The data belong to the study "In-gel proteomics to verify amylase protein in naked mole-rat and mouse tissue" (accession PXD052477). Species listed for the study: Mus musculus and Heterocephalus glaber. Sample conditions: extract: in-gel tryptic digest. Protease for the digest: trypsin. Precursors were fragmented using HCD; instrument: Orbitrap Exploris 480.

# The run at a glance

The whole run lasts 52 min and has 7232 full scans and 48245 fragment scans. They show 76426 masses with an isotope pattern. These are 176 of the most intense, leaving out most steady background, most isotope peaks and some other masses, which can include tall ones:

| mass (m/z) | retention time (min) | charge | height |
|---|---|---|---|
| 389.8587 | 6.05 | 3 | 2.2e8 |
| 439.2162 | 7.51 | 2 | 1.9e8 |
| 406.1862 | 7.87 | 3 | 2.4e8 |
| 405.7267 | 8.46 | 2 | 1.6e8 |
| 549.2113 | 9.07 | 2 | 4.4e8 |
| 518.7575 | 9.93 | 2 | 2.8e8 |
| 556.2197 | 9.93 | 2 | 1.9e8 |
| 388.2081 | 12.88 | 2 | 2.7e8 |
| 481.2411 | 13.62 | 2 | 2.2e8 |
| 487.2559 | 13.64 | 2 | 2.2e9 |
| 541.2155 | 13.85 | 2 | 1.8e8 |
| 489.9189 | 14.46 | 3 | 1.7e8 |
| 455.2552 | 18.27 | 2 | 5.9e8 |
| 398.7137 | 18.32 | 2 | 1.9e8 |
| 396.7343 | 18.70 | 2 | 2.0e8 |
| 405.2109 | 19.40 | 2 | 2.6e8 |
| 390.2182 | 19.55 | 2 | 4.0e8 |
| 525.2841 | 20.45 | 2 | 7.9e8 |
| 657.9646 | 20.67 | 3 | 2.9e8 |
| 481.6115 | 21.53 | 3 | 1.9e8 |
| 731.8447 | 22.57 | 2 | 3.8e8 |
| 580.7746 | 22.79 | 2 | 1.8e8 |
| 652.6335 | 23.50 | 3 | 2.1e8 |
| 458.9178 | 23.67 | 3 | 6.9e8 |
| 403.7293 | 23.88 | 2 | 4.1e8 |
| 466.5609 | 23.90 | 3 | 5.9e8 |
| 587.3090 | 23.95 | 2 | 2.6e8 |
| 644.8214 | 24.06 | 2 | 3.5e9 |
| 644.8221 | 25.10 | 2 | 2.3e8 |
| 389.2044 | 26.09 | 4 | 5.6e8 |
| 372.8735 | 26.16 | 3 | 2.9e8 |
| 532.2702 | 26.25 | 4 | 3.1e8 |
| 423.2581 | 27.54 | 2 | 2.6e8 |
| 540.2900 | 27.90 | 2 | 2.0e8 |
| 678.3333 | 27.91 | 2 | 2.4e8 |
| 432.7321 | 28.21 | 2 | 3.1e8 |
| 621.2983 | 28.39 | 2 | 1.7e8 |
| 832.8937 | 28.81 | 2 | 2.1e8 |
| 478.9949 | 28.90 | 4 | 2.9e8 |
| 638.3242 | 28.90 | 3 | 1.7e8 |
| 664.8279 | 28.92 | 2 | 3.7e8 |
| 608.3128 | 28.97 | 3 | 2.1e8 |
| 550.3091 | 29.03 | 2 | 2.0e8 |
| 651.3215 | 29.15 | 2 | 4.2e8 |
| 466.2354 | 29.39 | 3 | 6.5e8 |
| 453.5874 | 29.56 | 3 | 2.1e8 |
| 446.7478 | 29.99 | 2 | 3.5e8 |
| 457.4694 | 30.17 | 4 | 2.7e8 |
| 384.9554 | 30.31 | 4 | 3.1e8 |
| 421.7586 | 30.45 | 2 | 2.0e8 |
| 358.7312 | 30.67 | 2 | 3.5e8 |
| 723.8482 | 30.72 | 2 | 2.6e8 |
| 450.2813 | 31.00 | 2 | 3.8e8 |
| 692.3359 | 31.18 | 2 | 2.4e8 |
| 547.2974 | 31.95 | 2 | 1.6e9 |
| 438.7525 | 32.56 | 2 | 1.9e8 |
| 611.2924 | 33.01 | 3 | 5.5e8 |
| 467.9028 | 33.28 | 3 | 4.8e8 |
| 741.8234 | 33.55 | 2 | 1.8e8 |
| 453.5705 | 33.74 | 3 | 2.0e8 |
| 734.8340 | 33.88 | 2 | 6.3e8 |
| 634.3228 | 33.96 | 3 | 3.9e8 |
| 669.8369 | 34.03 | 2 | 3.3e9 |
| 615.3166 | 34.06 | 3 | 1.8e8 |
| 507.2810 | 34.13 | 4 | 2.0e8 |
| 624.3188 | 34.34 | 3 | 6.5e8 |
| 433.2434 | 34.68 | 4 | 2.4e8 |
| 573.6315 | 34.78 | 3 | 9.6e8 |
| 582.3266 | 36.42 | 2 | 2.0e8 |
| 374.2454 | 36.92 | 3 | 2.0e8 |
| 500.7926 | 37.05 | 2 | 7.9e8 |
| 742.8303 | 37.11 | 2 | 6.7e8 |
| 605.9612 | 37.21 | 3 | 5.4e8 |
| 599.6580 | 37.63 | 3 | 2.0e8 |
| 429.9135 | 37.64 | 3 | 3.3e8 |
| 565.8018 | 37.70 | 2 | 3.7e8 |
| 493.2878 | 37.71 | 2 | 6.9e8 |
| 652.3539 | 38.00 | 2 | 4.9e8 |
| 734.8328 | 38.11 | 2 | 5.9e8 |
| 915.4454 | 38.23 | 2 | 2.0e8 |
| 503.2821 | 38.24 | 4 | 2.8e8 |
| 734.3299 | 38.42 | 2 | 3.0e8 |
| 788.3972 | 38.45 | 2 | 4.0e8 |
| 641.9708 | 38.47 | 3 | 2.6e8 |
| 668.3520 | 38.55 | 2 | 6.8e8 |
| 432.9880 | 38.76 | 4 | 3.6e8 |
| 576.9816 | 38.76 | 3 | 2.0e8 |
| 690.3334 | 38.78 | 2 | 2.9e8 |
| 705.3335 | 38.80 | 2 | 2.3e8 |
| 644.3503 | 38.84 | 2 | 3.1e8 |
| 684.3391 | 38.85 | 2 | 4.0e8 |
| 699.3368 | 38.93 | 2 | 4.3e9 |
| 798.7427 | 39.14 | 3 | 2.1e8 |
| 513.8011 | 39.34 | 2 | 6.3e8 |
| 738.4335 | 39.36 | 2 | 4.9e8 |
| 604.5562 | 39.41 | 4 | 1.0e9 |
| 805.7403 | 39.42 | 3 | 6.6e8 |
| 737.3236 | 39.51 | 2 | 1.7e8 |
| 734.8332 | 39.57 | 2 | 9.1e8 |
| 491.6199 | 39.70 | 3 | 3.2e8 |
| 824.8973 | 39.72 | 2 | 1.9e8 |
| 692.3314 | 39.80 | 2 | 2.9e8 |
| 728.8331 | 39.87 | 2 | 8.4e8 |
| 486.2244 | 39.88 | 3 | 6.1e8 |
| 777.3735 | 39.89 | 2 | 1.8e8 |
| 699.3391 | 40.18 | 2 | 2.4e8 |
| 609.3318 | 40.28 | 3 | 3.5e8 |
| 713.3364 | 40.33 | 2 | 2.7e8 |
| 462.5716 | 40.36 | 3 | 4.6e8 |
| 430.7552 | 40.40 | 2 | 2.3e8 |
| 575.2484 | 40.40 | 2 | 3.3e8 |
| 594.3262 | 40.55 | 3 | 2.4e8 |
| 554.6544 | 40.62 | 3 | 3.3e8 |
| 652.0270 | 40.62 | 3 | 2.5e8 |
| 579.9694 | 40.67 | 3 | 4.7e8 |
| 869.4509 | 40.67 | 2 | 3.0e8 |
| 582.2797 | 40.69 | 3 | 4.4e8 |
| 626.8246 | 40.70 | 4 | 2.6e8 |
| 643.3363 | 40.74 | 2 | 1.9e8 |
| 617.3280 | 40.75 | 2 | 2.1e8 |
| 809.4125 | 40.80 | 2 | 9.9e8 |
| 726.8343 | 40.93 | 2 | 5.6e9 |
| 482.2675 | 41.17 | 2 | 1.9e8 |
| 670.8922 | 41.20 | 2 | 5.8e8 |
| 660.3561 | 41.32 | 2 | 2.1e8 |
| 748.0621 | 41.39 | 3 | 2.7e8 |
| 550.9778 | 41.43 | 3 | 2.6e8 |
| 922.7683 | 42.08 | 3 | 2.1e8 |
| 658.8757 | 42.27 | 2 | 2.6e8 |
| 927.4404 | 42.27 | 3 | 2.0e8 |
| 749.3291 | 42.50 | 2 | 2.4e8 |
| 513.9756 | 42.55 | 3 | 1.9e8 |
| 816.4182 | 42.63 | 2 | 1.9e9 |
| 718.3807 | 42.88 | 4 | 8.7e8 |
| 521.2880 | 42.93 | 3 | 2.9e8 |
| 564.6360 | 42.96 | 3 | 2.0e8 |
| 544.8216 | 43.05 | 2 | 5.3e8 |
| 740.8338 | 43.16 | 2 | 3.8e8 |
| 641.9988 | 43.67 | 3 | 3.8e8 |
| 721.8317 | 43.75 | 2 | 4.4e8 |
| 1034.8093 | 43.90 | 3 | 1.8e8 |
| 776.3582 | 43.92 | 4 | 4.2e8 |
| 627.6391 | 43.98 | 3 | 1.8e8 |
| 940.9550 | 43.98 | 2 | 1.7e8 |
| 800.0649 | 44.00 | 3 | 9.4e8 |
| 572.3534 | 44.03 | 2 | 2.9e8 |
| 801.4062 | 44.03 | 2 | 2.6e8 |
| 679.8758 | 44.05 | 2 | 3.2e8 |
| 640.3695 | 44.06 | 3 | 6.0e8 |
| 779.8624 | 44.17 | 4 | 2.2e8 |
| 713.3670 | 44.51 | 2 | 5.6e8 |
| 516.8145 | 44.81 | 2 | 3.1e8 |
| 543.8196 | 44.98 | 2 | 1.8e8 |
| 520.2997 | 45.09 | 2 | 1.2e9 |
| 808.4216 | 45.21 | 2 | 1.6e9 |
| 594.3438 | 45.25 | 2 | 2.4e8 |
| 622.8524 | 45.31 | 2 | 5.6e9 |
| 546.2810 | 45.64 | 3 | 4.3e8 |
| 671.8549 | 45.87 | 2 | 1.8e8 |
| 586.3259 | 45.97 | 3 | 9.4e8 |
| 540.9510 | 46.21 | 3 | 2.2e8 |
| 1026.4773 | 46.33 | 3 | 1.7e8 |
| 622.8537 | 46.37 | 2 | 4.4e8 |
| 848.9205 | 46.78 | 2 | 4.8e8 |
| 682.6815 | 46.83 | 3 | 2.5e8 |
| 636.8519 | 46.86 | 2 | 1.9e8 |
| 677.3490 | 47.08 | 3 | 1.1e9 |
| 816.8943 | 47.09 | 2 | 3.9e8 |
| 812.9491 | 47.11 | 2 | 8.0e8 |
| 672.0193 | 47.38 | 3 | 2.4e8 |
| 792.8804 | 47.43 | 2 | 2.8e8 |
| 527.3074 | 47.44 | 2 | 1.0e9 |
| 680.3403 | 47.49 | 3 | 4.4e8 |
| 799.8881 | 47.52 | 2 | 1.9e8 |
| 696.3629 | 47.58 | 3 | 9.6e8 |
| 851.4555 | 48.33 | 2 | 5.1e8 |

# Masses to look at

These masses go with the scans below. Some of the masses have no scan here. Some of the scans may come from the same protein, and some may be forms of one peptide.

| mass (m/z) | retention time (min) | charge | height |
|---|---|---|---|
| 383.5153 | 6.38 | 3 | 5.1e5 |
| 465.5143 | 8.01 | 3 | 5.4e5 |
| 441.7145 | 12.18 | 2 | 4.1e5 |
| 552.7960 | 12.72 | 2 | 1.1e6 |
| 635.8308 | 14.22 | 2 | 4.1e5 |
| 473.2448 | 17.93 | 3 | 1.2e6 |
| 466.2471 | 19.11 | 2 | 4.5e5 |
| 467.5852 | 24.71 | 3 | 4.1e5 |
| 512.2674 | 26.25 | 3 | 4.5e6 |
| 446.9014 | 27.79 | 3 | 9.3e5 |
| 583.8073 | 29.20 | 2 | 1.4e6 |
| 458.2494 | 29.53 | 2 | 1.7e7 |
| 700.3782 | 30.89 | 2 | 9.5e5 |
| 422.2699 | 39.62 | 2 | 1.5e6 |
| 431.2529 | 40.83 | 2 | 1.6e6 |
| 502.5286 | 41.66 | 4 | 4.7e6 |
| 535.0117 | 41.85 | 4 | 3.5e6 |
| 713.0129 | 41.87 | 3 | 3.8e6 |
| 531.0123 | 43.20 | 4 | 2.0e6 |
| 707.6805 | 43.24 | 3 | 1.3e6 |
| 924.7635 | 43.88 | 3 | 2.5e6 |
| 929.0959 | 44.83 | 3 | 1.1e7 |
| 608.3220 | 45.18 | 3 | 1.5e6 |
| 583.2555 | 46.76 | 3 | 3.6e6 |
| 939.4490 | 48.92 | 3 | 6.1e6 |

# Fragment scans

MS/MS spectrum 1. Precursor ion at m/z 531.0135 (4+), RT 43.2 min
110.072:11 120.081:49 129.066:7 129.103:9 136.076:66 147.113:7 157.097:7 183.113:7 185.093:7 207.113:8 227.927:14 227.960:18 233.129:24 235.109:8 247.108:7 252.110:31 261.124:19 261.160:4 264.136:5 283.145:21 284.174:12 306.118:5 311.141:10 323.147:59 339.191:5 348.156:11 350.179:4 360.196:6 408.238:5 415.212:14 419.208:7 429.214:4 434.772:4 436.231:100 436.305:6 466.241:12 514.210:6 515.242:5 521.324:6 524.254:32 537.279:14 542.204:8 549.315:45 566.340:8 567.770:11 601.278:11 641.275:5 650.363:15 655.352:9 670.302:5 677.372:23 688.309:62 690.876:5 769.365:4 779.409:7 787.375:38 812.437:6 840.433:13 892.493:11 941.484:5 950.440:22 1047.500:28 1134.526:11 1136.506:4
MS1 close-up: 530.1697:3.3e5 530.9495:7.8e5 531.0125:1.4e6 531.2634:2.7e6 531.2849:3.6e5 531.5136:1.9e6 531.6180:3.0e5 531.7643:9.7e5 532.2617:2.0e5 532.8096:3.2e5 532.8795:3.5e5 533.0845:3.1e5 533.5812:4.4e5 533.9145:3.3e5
Best match: NHALIQYFSPYVSADMHK
Certainty: confident
Source protein: COP9 signalosome complex subunit 1 (Gps1, A0AAX6PXT9, Heterocephalus glaber)
Explained peaks: 147.113 y1, 284.174 y2, 415.212 y3, 601.278 y5, 688.309 y6, 787.375 y7, 950.440 y8, 1047.500 y9, 524.254 y9++, 1134.526 y10, 567.770 y10++, 252.110 b2, 323.147 b3, 436.231 b4, 549.315 b5, 677.372 b6, 339.191 b6++, 840.433 b7, 129.103 y1-H2O, 670.302 y6-H2O, 769.365 y7-H2O, 515.242 y9-H2O++, 306.118 b3-NH3, 419.208 b4-NH3, 408.238 a4, 521.324 a5, 812.437 a7, 157.097 internal-SP-CO, 185.093 internal-SP, 207.113 internal-FS-CO, 233.129 internal-PY-CO, 235.109 internal-FS, 261.124 internal-PY, 283.145 internal-YF-CO, 311.141 internal-YF, 348.156 internal-SPY, 110.072 immonium H, 120.081 immonium F, 136.076 immonium Y

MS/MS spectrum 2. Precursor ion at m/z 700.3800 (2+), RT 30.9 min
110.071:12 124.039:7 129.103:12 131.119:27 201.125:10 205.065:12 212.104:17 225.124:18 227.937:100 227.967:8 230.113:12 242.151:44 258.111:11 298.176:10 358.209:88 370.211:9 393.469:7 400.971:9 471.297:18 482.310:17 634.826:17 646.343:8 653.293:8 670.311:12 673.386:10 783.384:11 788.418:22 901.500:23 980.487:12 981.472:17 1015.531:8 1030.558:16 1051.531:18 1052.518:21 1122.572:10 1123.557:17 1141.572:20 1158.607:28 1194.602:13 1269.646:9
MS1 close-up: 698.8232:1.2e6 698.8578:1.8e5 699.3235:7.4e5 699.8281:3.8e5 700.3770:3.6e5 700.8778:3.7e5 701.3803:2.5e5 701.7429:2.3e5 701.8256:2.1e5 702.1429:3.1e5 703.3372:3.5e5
Best match: LQQEIDTTLPNK
Certainty: confident
Source protein: Cytochrome P450 3A (CYP3A4, A0A0P6IZE3, Heterocephalus glaber)
Explained peaks: 358.209 y3, 471.297 y4, 673.386 y6, 788.418 y7, 901.500 y8, 1030.558 y9, 1158.607 y10, 242.151 b2, 370.211 b3, 129.103 y1-H2O, 1141.572 y10-NH3, 1269.646 y11-NH3, 634.826 y11-H2O++, 225.124 b2-NH3, 1122.572 b10-NH3, 212.104 internal-PN, 230.113 internal-QE-CO, 258.111 internal-QE

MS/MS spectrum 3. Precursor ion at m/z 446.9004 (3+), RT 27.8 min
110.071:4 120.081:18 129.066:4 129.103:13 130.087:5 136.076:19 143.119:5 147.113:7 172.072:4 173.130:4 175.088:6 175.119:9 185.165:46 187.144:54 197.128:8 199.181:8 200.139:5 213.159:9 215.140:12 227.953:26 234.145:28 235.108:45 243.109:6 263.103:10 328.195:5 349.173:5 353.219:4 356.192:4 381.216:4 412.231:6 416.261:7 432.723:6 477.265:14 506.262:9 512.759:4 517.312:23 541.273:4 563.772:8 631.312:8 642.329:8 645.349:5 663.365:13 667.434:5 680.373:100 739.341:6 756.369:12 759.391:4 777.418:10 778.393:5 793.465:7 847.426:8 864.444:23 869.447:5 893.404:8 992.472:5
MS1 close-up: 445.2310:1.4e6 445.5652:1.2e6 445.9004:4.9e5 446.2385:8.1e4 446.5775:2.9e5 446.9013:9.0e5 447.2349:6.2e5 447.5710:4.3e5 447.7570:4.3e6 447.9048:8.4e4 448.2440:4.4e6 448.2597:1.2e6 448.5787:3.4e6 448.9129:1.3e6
Best match: LVDFSNSVKDSK
Certainty: confident
Source protein: Plastin-3 (Pls3, A0AAX6QJ41, Heterocephalus glaber)
Explained peaks: 147.113 y1, 234.145 y2, 349.173 y3, 175.088 y3++, 477.265 y4, 663.365 y6, 777.418 y7, 864.444 y8, 432.723 y8++, 506.262 y9++, 563.772 y10++, 213.159 b2, 129.103 y1-H2O, 130.087 y1-NH3, 645.349 y6-H2O, 759.391 y7-H2O, 847.426 y8-NH3, 185.165 a2, 120.081 immonium F

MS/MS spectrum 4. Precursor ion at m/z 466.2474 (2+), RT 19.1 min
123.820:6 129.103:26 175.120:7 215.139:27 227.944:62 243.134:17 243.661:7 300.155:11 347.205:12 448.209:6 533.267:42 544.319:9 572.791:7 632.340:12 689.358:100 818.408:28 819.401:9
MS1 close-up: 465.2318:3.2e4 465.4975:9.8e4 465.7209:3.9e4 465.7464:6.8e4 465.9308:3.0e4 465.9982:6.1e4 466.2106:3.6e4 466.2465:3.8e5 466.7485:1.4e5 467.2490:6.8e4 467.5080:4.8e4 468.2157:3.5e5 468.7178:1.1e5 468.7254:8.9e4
Best match: LEGVGEATR
Certainty: confident
Source protein: NADPH:adrenodoxin oxidoreductase, mitochondrial (GW7_04494, G5BNE0, Heterocephalus glaber)
Explained peaks: 175.120 y1, 347.205 y3, 533.267 y5, 632.340 y6, 689.358 y7, 818.408 y8, 243.134 b2, 300.155 b3, 215.139 a2

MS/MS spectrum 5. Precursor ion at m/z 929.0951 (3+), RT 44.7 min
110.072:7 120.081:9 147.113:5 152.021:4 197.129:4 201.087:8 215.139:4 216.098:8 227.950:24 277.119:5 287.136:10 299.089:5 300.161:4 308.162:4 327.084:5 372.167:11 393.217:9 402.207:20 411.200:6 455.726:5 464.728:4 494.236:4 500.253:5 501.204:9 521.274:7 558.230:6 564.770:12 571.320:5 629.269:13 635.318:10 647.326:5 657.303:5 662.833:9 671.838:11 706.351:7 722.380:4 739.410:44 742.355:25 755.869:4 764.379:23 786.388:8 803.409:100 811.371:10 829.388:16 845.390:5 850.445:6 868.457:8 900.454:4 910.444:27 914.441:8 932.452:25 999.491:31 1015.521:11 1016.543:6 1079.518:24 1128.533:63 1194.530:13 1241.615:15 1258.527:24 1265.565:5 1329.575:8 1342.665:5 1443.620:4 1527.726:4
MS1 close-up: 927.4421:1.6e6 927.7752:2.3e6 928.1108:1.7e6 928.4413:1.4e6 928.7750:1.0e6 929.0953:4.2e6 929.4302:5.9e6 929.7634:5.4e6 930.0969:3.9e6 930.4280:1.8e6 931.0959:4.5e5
Best match: AYHEQLSVAEITSSC[Carbamidomethyl]FE[Methyl]PNSQM[Oxidation]VK
Certainty: likely
Source protein: Tubulin alpha-8 chain (Tuba8, Q9JJZ2, Mus musculus), if the peptide is right
Explained peaks: 147.113 y1, 393.217 y3, 521.274 y4, 1443.620 y12, 372.167 b3, 501.204 b4, 629.269 b5, 742.355 b6, 829.388 b7, 464.728 b8++, 999.491 b9, 500.253 b9++, 1128.533 b10, 564.770 b10++, 1241.615 b11, 1342.665 b12, 671.838 b12++, 811.371 b7-H2O, 910.444 b8-H2O, 455.726 b8-H2O++, 662.833 b12-H2O++, 706.351 b13-H2O++, 197.129 internal-IT-H2O, 201.087 internal-AE, 215.139 internal-IT, 216.098 internal-SQ, 558.230 internal-YHEQ, 110.072 immonium H, 120.081 immonium F

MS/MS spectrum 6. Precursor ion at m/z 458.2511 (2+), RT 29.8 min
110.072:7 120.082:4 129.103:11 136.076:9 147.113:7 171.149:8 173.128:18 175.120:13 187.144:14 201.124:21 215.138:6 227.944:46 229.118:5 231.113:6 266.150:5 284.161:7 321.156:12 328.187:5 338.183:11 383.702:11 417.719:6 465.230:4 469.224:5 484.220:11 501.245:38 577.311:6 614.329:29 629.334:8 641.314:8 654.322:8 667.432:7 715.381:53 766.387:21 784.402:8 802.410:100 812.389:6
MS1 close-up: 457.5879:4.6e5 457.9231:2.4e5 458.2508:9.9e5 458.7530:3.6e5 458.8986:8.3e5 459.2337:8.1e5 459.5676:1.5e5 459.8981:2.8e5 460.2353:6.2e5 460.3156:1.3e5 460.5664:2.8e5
Best match: ISTLYYR
Certainty: confident
Source protein: DnaJ homolog subfamily C member 3 (GW7_19072, G5B162, Heterocephalus glaber)
Explained peaks: 175.120 y1, 338.183 y2, 501.245 y3, 614.329 y4, 715.381 y5, 802.410 y6, 201.124 b2, 321.156 y2-NH3, 484.220 y3-NH3, 784.402 y6-H2O, 284.161 b3-H2O, 173.128 a2, 187.144 internal-TL-CO, 215.138 internal-TL, 136.076 immonium Y

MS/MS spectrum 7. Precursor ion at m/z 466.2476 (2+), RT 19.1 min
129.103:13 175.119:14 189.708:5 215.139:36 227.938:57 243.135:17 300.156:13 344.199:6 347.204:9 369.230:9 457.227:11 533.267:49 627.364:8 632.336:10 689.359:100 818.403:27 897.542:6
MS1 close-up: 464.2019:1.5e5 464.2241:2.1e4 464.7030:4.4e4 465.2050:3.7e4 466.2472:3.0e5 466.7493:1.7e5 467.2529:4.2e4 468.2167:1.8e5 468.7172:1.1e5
Same precursor as scan 4 and at about the same time. The peaks in common include that scan's b2, b3, y1, y3, y5, y6, y7 and y8.
Best match: LEGVGEATR
Certainty: confident
Source protein: NADPH:adrenodoxin oxidoreductase, mitochondrial (GW7_04494, G5BNE0, Heterocephalus glaber)
Explained peaks: 175.119 y1, 347.204 y3, 533.267 y5, 632.336 y6, 689.359 y7, 818.403 y8, 243.135 b2, 300.156 b3, 215.139 a2

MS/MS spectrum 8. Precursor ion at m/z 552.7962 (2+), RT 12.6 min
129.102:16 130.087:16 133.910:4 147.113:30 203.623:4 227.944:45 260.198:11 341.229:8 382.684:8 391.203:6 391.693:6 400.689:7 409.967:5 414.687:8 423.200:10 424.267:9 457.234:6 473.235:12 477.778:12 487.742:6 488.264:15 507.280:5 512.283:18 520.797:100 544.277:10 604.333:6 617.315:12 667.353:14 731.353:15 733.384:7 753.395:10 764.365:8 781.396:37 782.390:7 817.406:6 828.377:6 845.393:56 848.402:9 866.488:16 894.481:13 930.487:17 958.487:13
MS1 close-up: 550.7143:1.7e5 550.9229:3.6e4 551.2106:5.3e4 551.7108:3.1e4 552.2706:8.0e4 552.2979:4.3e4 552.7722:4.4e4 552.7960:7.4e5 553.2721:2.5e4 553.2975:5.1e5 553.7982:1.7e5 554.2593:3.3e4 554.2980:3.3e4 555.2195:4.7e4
Best match: RLAM[Oxidation]ENNIK
Certainty: confident
Source protein: Lipoamide acyltransferase component of branched-chain alpha-keto acid dehydrogenase complex, mitochondrial (Dbt, P53395, Mus musculus)
Explained peaks: 147.113 y1, 260.198 y2, 764.365 y6, 382.684 y6++, 341.229 b3, 488.264 b4, 617.315 b5, 731.353 b6, 845.393 b7, 423.200 b7++, 958.487 b8, 129.102 y1-H2O, 130.087 y1-NH3, 930.487 y8-H2O, 424.267 b4-CH4SO, 667.353 b6-CH4SO, 781.396 b7-CH4SO, 828.377 b7-NH3, 414.687 b7-NH3++, 894.481 b8-CH4SO, 817.406 a7, 520.797 precursor-CH4SO++, 544.277 precursor-NH3++

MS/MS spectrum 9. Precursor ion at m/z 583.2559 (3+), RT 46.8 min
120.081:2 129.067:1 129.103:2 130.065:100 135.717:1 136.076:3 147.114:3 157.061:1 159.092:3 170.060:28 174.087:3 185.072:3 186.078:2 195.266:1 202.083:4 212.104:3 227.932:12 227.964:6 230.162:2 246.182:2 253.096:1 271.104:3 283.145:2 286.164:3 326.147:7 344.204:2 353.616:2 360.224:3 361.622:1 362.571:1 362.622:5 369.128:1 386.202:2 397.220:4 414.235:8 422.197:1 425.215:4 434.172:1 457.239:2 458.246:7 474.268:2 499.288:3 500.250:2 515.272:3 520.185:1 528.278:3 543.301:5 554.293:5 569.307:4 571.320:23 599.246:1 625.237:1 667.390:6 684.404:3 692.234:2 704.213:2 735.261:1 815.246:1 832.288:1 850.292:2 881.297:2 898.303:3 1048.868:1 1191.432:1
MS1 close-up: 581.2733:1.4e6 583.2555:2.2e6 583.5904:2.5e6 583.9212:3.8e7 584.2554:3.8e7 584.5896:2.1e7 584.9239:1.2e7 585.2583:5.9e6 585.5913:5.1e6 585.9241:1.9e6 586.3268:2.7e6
Best match: not identified

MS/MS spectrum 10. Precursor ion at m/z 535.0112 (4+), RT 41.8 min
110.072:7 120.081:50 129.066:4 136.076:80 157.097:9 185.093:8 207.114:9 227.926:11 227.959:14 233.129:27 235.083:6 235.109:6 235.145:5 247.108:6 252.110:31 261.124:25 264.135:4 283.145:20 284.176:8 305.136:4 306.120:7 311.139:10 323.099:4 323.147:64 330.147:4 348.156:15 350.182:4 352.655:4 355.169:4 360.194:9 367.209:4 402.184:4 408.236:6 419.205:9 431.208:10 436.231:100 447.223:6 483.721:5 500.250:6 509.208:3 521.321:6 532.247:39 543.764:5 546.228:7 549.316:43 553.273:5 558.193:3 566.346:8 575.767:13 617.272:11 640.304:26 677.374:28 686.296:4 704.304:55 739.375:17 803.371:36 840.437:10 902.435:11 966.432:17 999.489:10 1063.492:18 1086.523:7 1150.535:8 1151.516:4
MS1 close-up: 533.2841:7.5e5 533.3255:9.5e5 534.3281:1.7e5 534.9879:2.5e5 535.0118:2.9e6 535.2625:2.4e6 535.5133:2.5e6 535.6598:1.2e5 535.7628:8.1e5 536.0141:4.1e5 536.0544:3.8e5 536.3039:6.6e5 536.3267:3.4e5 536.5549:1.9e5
Against scan 1, this peptide measures about 15.99 Da heavier. The peaks in common include scan 1's b2, b3, b4, b5, b6, b7 and y2. Moved by the same mass: that scan's y3 to 431.208, y5 to 617.272, y6 to 704.304, y7 to 803.371, y8 to 966.432.
Best match: NHALIQYFSPYVSADM[Oxidation]HK
Certainty: confident
Source protein: COP9 signalosome complex subunit 1 (Gps1, A0AAX6PXT9, Heterocephalus glaber)
Explained peaks: 284.176 y2, 431.208 y3, 546.228 y4, 617.272 y5, 704.304 y6, 352.655 y6++, 803.371 y7, 402.184 y7++, 966.432 y8, 483.721 y8++, 1063.492 y9, 532.247 y9++, 355.169 y9+++, 1150.535 y10, 575.767 y10++, 252.110 b2, 323.147 b3, 436.231 b4, 549.316 b5, 677.374 b6, 840.437 b7, 367.209 y3-CH4SO, 553.273 y5-CH4SO, 640.304 y6-CH4SO, 686.296 y6-H2O, 739.375 y7-CH4SO, 902.435 y8-CH4SO, 999.489 y9-CH4SO, 500.250 y9-CH4SO++, 1086.523 y10-CH4SO, 543.764 y10-CH4SO++, 235.083 b2-NH3, 305.136 b3-H2O, 306.120 b3-NH3, 419.205 b4-NH3, 408.236 a4, 521.321 a5, 157.097 internal-SP-CO, 185.093 internal-SP, 207.114 internal-FS-CO, 233.129 internal-PY-CO, 235.109 internal-FS, 261.124 internal-PY, 283.145 internal-YF-CO, 311.139 internal-YF, 330.147 internal-SPY-H2O, 348.156 internal-SPY, 360.194 internal-PYV, 447.223 internal-SPYV, 110.072 immonium H, 120.081 immonium F, 136.076 immonium Y

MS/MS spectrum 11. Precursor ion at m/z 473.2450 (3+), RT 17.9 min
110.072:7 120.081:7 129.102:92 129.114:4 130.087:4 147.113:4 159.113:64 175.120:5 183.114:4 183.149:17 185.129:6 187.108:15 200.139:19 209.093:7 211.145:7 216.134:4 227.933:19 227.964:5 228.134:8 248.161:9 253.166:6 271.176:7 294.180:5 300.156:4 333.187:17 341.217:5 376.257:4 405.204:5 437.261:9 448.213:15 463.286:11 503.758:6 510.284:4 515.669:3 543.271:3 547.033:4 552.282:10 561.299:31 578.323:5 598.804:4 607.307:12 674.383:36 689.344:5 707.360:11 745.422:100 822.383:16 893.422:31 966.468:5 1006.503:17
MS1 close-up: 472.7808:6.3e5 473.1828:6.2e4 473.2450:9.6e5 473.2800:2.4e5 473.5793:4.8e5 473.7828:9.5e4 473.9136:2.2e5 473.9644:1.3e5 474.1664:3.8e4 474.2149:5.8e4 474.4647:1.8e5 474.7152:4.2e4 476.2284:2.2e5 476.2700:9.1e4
Best match: SVQPLADEDSKTK
Certainty: confident
Source protein: Phosphodiesterase (PDE1B, G5BID1, Heterocephalus glaber)
Explained peaks: 147.113 y1, 248.161 y2, 376.257 y3, 463.286 y4, 578.323 y5, 707.360 y6, 822.383 y7, 893.422 y8, 1006.503 y9, 503.758 y9++, 552.282 y10++, 187.108 b2, 129.102 y1-H2O, 130.087 y1-NH3, 689.344 y6-H2O, 607.307 y11-H2O++, 159.113 a2, 300.156 internal-LAD

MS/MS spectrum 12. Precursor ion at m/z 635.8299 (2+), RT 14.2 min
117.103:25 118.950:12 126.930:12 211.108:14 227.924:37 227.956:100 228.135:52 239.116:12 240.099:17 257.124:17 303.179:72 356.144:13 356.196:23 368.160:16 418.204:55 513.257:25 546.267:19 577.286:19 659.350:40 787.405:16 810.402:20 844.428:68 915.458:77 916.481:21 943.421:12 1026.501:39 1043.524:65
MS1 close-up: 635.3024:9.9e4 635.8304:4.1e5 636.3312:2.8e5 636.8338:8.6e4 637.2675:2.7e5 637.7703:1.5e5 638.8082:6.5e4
Best match: VQQAGQLQN[Deamidated]GAR
Certainty: confident
Source protein: Rhotekin (Rtkn, G5AXF8, Heterocephalus glaber)
Explained peaks: 303.179 y3, 418.204 y4, 546.267 y5, 659.350 y6, 787.405 y7, 844.428 y8, 915.458 y9, 1043.524 y10, 228.135 b2, 356.196 b3, 1026.501 y10-NH3, 211.108 b2-NH3, 257.124 internal-QQ

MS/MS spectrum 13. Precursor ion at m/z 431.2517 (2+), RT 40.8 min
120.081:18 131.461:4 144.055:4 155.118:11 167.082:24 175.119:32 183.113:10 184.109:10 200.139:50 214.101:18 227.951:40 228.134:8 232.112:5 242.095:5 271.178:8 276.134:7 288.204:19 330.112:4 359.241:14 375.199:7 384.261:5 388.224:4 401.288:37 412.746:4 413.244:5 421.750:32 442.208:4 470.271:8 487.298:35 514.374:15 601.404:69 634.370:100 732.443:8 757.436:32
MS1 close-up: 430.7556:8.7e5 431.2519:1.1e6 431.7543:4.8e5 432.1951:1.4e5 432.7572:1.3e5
Best match: NLFQLAR
Certainty: possible
Source protein: Vacuolar protein sorting-associated protein 4B (Vps4b, P46467, Mus musculus), if the peptide is right
Explained peaks: 175.119 y1, 359.241 y3, 487.298 y4, 634.370 y5, 228.134 b2, 375.199 b3, 470.271 y4-NH3, 200.139 a2, 276.134 internal-FQ, 120.081 immonium F
Likely interfering peptide: QMSLLLR, charge 2, m/z 430.76; its peaks: 288.204 y2, 401.288 y3, 514.374 y4, 601.404 y5, 732.443 y6

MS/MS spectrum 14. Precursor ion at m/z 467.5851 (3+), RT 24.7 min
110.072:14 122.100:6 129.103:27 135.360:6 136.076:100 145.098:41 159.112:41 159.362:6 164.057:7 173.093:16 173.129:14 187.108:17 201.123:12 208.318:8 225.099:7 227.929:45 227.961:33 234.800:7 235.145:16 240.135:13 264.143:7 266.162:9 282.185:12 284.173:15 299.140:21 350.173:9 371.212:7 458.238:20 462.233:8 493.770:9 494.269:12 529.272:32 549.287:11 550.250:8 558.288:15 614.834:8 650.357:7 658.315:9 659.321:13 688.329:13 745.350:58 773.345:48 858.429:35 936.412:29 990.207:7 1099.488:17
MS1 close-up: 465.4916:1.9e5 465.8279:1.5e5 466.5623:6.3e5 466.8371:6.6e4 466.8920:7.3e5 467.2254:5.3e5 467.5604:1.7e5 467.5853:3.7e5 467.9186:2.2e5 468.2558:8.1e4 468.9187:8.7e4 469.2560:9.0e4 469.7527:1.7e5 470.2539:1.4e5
Best match: TAIEKLGPEEASR
Certainty: confident
Source protein: NADPH:adrenodoxin oxidoreductase, mitochondrial (GW7_04494, G5BNE0, Heterocephalus glaber)
Explained peaks: 462.233 y4, 688.329 y6, 745.350 y7, 858.429 y8, 493.770 y9++, 558.288 y10++, 614.834 y11++, 650.357 y12++, 173.093 b2, 549.287 y10-H2O++, 145.098 a2

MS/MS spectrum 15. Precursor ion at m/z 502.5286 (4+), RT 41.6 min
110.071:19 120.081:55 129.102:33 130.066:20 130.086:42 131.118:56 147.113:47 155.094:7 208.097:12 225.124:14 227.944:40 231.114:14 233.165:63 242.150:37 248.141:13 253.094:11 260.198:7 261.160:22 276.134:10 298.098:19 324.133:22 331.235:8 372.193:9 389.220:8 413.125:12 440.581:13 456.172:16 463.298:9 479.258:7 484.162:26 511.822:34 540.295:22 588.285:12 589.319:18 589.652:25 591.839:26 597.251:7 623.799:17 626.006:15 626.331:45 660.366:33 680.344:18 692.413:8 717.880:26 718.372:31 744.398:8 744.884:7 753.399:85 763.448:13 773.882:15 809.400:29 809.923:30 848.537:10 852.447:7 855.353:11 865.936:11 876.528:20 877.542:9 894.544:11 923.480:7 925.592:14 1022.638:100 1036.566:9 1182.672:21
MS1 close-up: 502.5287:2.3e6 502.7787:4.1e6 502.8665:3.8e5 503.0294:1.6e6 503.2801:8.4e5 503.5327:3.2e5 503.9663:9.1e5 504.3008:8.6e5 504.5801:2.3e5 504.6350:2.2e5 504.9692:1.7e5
Best match: LQFIADHC[Carbamidomethyl]PPLRVEALK
Certainty: confident
Source protein: COP9 signalosome complex subunit 1 (Gps1, A0AAX6PXT9, Heterocephalus glaber)
Explained peaks: 147.113 y1, 260.198 y2, 331.235 y3, 925.592 y8, 463.298 y8++, 1022.638 y9, 511.822 y9++, 1182.672 y10, 591.839 y10++, 660.366 y11++, 440.581 y11+++, 717.880 y12++, 753.399 y13++, 540.295 y14+++, 589.319 y15+++, 242.150 b2, 389.220 b3, 129.102 y1-H2O, 130.086 y1-NH3, 744.398 y13-H2O++, 744.884 y13-NH3++, 225.124 b2-NH3, 372.193 b3-NH3, 865.936 b15-NH3++, 233.165 internal-FI-CO, 248.141 internal-QF-CO, 253.094 internal-DH, 261.160 internal-FI, 276.134 internal-QF, 298.098 internal-HC[Carbamidomethyl], 324.133 internal-ADH, 413.125 internal-DHC[Carbamidomethyl], 484.162 internal-ADHC[Carbamidomethyl], 692.413 internal-PPLRVE, 110.071 immonium H, 120.081 immonium F, 589.652 y15+++ isotope

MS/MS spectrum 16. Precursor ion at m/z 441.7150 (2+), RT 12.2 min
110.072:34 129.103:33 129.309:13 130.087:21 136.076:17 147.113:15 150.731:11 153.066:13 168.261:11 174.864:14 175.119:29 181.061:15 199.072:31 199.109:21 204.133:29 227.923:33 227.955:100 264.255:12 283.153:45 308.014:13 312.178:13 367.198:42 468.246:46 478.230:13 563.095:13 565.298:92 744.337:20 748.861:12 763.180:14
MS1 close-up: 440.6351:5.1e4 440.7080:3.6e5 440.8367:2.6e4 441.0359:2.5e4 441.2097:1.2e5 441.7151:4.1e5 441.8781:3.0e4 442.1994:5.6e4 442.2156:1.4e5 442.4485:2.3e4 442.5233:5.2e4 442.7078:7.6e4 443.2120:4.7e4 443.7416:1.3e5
Best match: ESTPTYGK
Certainty: probable
Source protein: Connector enhancer of kinase suppressor of ras 2 (Cnksr2, Q80YA9, Mus musculus)
Explained peaks: 147.113 y1, 204.133 y2, 367.198 y3, 468.246 y4, 565.298 y5, 283.153 y5++, 129.103 y1-H2O, 130.087 y1-NH3, 199.072 b2-H2O, 199.109 internal-TP, 136.076 immonium Y

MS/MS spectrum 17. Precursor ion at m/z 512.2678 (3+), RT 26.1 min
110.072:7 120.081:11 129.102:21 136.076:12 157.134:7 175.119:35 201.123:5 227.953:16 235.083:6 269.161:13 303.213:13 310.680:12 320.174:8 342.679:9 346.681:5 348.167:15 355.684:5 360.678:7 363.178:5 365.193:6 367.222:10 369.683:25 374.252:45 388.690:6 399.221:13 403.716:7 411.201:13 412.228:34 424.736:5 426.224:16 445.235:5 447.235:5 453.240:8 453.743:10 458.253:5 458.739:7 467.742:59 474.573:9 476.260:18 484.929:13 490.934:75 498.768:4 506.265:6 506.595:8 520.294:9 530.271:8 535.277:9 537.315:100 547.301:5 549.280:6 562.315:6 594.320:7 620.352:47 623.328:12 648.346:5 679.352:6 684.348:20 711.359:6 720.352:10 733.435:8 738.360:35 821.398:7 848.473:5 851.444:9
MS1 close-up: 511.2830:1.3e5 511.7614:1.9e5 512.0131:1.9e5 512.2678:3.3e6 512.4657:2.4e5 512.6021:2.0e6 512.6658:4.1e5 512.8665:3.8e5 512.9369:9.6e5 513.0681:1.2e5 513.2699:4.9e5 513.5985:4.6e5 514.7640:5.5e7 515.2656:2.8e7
Best match: no peptide assigned

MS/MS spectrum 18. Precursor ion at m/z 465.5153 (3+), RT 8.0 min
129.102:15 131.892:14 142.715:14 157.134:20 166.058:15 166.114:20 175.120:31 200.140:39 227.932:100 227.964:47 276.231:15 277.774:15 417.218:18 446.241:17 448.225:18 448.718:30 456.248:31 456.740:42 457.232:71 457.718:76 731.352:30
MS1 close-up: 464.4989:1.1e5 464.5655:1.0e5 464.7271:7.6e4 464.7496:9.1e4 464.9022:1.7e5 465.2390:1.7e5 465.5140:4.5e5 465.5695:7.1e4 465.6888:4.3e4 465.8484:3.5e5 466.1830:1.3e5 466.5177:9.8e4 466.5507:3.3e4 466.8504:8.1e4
Best match: no peptide assigned

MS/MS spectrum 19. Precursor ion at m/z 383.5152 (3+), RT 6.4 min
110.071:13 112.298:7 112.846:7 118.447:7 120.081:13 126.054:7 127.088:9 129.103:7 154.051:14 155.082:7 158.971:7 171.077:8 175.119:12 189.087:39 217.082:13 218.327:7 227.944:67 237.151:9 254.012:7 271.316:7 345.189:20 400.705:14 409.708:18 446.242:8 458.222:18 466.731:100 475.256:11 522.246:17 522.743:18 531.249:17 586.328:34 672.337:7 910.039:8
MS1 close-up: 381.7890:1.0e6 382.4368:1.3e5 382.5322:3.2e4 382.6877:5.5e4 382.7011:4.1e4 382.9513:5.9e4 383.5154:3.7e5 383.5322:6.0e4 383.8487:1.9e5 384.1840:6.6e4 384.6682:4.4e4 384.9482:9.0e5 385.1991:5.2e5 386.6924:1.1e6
Best match: SENESEAARR
Certainty: confident
Source protein: Vacuolar protein sorting-associated protein 4B (Vps4b, P46467, Mus musculus)
Explained peaks: 175.119 y1, 237.151 y4++, 345.189 y6++, 409.708 y7++, 466.731 y8++, 531.249 y9++, 217.082 b2, 672.337 y6-NH3, 400.705 y7-H2O++, 458.222 y8-NH3++, 522.246 y9-H2O++, 522.743 y9-NH3++, 189.087 a2

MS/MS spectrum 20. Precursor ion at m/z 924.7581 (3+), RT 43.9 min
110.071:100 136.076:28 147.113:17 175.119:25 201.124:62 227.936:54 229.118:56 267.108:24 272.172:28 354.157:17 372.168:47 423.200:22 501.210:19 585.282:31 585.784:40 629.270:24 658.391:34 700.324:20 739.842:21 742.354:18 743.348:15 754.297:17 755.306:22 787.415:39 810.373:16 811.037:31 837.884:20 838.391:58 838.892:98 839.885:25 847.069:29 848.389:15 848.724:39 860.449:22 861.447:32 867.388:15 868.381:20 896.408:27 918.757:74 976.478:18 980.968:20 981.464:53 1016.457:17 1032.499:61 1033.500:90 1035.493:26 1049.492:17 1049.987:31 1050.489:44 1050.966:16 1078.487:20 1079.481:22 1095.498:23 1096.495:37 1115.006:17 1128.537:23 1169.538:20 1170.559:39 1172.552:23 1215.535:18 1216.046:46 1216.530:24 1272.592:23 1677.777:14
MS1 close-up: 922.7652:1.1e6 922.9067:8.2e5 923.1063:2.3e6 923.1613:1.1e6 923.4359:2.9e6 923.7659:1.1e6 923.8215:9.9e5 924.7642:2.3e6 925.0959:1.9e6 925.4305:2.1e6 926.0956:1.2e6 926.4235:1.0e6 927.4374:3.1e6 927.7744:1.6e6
Best match: AYHEQLSVAEITSSC[Carbamidomethyl]FEPN[Deamidated]SQM[Oxidation]VK
Certainty: unlikely
Close rivals: AYHEQLSVAEITSSC[Carbamidomethyl]FEPNSQ[Deamidated]M[Oxidation]VK (unlikely)
Too few site-determining ions to place the modification firmly.
Source protein: Tubulin alpha-8 chain (Tuba8, Q9JJZ2, Mus musculus), if the peptide is right
Explained peaks under the best match: 147.113 y1, 1096.495 y9, 372.168 b3, 501.210 b4, 629.270 b5, 742.354 b6, 1128.537 b10, 838.892 b15++, 1032.499 y9-CH4SO, 1078.487 y9-H2O, 1079.481 y9-NH3, 354.157 b3-H2O, 1016.457 b18-H2O++, 918.757 precursor-H2O+++, 110.071 immonium H, 136.076 immonium Y

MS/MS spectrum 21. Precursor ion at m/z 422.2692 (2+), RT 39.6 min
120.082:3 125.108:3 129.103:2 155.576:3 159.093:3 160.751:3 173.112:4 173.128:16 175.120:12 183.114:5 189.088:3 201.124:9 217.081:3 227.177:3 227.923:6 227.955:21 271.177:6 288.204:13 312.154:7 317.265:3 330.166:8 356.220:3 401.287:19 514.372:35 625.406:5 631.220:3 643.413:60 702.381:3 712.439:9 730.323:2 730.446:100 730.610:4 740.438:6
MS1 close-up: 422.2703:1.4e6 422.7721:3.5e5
Best match: LSELLLR
Certainty: confident
Source protein: NADPH:adrenodoxin oxidoreductase, mitochondrial (GW7_04494, G5BNE0, Heterocephalus glaber)
Explained peaks: 175.120 y1, 288.204 y2, 401.287 y3, 514.372 y4, 643.413 y5, 730.446 y6, 201.124 b2, 330.166 b3, 271.177 y2-NH3, 625.406 y5-H2O, 712.439 y6-H2O, 183.114 b2-H2O, 312.154 b3-H2O, 173.128 a2, 189.088 internal-SE-CO, 217.081 internal-SE, 227.177 internal-LL, 356.220 internal-ELL

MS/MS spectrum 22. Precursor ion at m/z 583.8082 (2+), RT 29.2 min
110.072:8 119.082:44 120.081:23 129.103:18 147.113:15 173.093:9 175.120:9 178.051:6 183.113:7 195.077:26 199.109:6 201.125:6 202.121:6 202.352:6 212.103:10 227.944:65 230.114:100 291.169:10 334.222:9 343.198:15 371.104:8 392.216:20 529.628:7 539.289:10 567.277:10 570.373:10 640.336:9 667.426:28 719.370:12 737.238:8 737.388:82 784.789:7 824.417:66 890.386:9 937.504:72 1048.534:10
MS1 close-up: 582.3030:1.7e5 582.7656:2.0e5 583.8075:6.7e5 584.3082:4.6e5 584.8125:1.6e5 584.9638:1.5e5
Best match: TQLSPTFTSGK
Certainty: confident
Source protein: Cytochrome P450 3A (CYP3A4, A0A0P6IZE3, Heterocephalus glaber)
Explained peaks: 147.113 y1, 291.169 y3, 392.216 y4, 539.289 y5, 640.336 y6, 737.388 y7, 824.417 y8, 937.504 y9, 230.114 b2, 343.198 b3, 129.103 y1-H2O, 719.370 y7-H2O, 1048.534 y10-NH3, 212.103 b2-H2O, 202.121 a2, 183.113 internal-LS-H2O, 199.109 internal-PT, 201.125 internal-LS, 120.081 immonium F

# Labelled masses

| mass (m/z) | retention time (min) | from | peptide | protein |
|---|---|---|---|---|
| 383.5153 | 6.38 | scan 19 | SENESEAARR | Vps4b |
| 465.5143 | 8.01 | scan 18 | unknown | - |
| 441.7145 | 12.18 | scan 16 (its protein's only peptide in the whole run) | ESTPTYGK | Cnksr2 (rests on one peptide) |
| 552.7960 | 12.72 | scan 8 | RLAM[Oxidation]ENNIK | Dbt |
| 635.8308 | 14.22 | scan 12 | VQQAGQLQN[Deamidated]GAR | Rtkn |
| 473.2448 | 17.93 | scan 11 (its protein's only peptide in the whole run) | SVQPLADEDSKTK | PDE1B (rests on one peptide) |
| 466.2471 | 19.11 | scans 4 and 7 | LEGVGEATR | NADPH:adrenodoxin oxidoreductase, mitochondrial (G5BNE0) |
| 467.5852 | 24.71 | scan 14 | TAIEKLGPEEASR | NADPH:adrenodoxin oxidoreductase, mitochondrial (G5BNE0) |
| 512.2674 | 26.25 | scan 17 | unknown | - |
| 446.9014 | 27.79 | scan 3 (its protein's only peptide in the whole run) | LVDFSNSVKDSK | Pls3 (rests on one peptide) |
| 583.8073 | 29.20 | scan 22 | TQLSPTFTSGK | CYP3A4 |
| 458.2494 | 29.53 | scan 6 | ISTLYYR | DnaJ homolog subfamily C member 3 (G5B162) |
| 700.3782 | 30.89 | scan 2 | LQQEIDTTLPNK | CYP3A4 |
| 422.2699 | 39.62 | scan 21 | LSELLLR | NADPH:adrenodoxin oxidoreductase, mitochondrial (G5BNE0) |
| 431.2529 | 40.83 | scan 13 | NLFQLAR (only a guess) | Vps4b, if the peptide is right |
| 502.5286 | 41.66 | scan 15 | LQFIADHC[Carbamidomethyl]PPLRVEALK | Gps1 |
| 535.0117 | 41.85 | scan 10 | NHALIQYFSPYVSADM[Oxidation]HK | Gps1 |
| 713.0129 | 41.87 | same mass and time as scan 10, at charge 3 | NHALIQYFSPYVSADM[Oxidation]HK | Gps1 |
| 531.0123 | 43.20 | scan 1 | NHALIQYFSPYVSADMHK | Gps1 |
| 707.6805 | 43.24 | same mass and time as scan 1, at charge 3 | NHALIQYFSPYVSADMHK | Gps1 |
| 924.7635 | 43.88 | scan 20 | AYHEQLSVAEITSSC[Carbamidomethyl]FEPN[Deamidated]SQM[Oxidation]VK (only a guess) | Tuba8, if the peptide is right |
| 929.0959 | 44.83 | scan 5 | AYHEQLSVAEITSSC[Carbamidomethyl]FE[Methyl]PNSQM[Oxidation]VK (uncertain) | Tuba8, if the peptide is right |
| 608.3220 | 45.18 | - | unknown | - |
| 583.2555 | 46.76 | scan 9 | unknown | - |
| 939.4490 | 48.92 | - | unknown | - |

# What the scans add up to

- Scans 1, 10 and 15: 2 peptides of COP9 signalosome complex subunit 1 (Gps1, A0AAX6PXT9, Heterocephalus glaber). These scans cover residues 94-110 and 401-418 of its 521 residues.
- Scans 2 and 22: 2 peptides of Cytochrome P450 3A (CYP3A4, A0A0P6IZE3, Heterocephalus glaber). These scans cover residues 131-141 and 331-342 of its 503 residues.
- Scans 4, 7, 14 and 21: 3 peptides of NADPH:adrenodoxin oxidoreductase, mitochondrial (GW7_04494, G5BNE0, Heterocephalus glaber). These scans cover residues 288-307 and 345-353 of its 503 residues.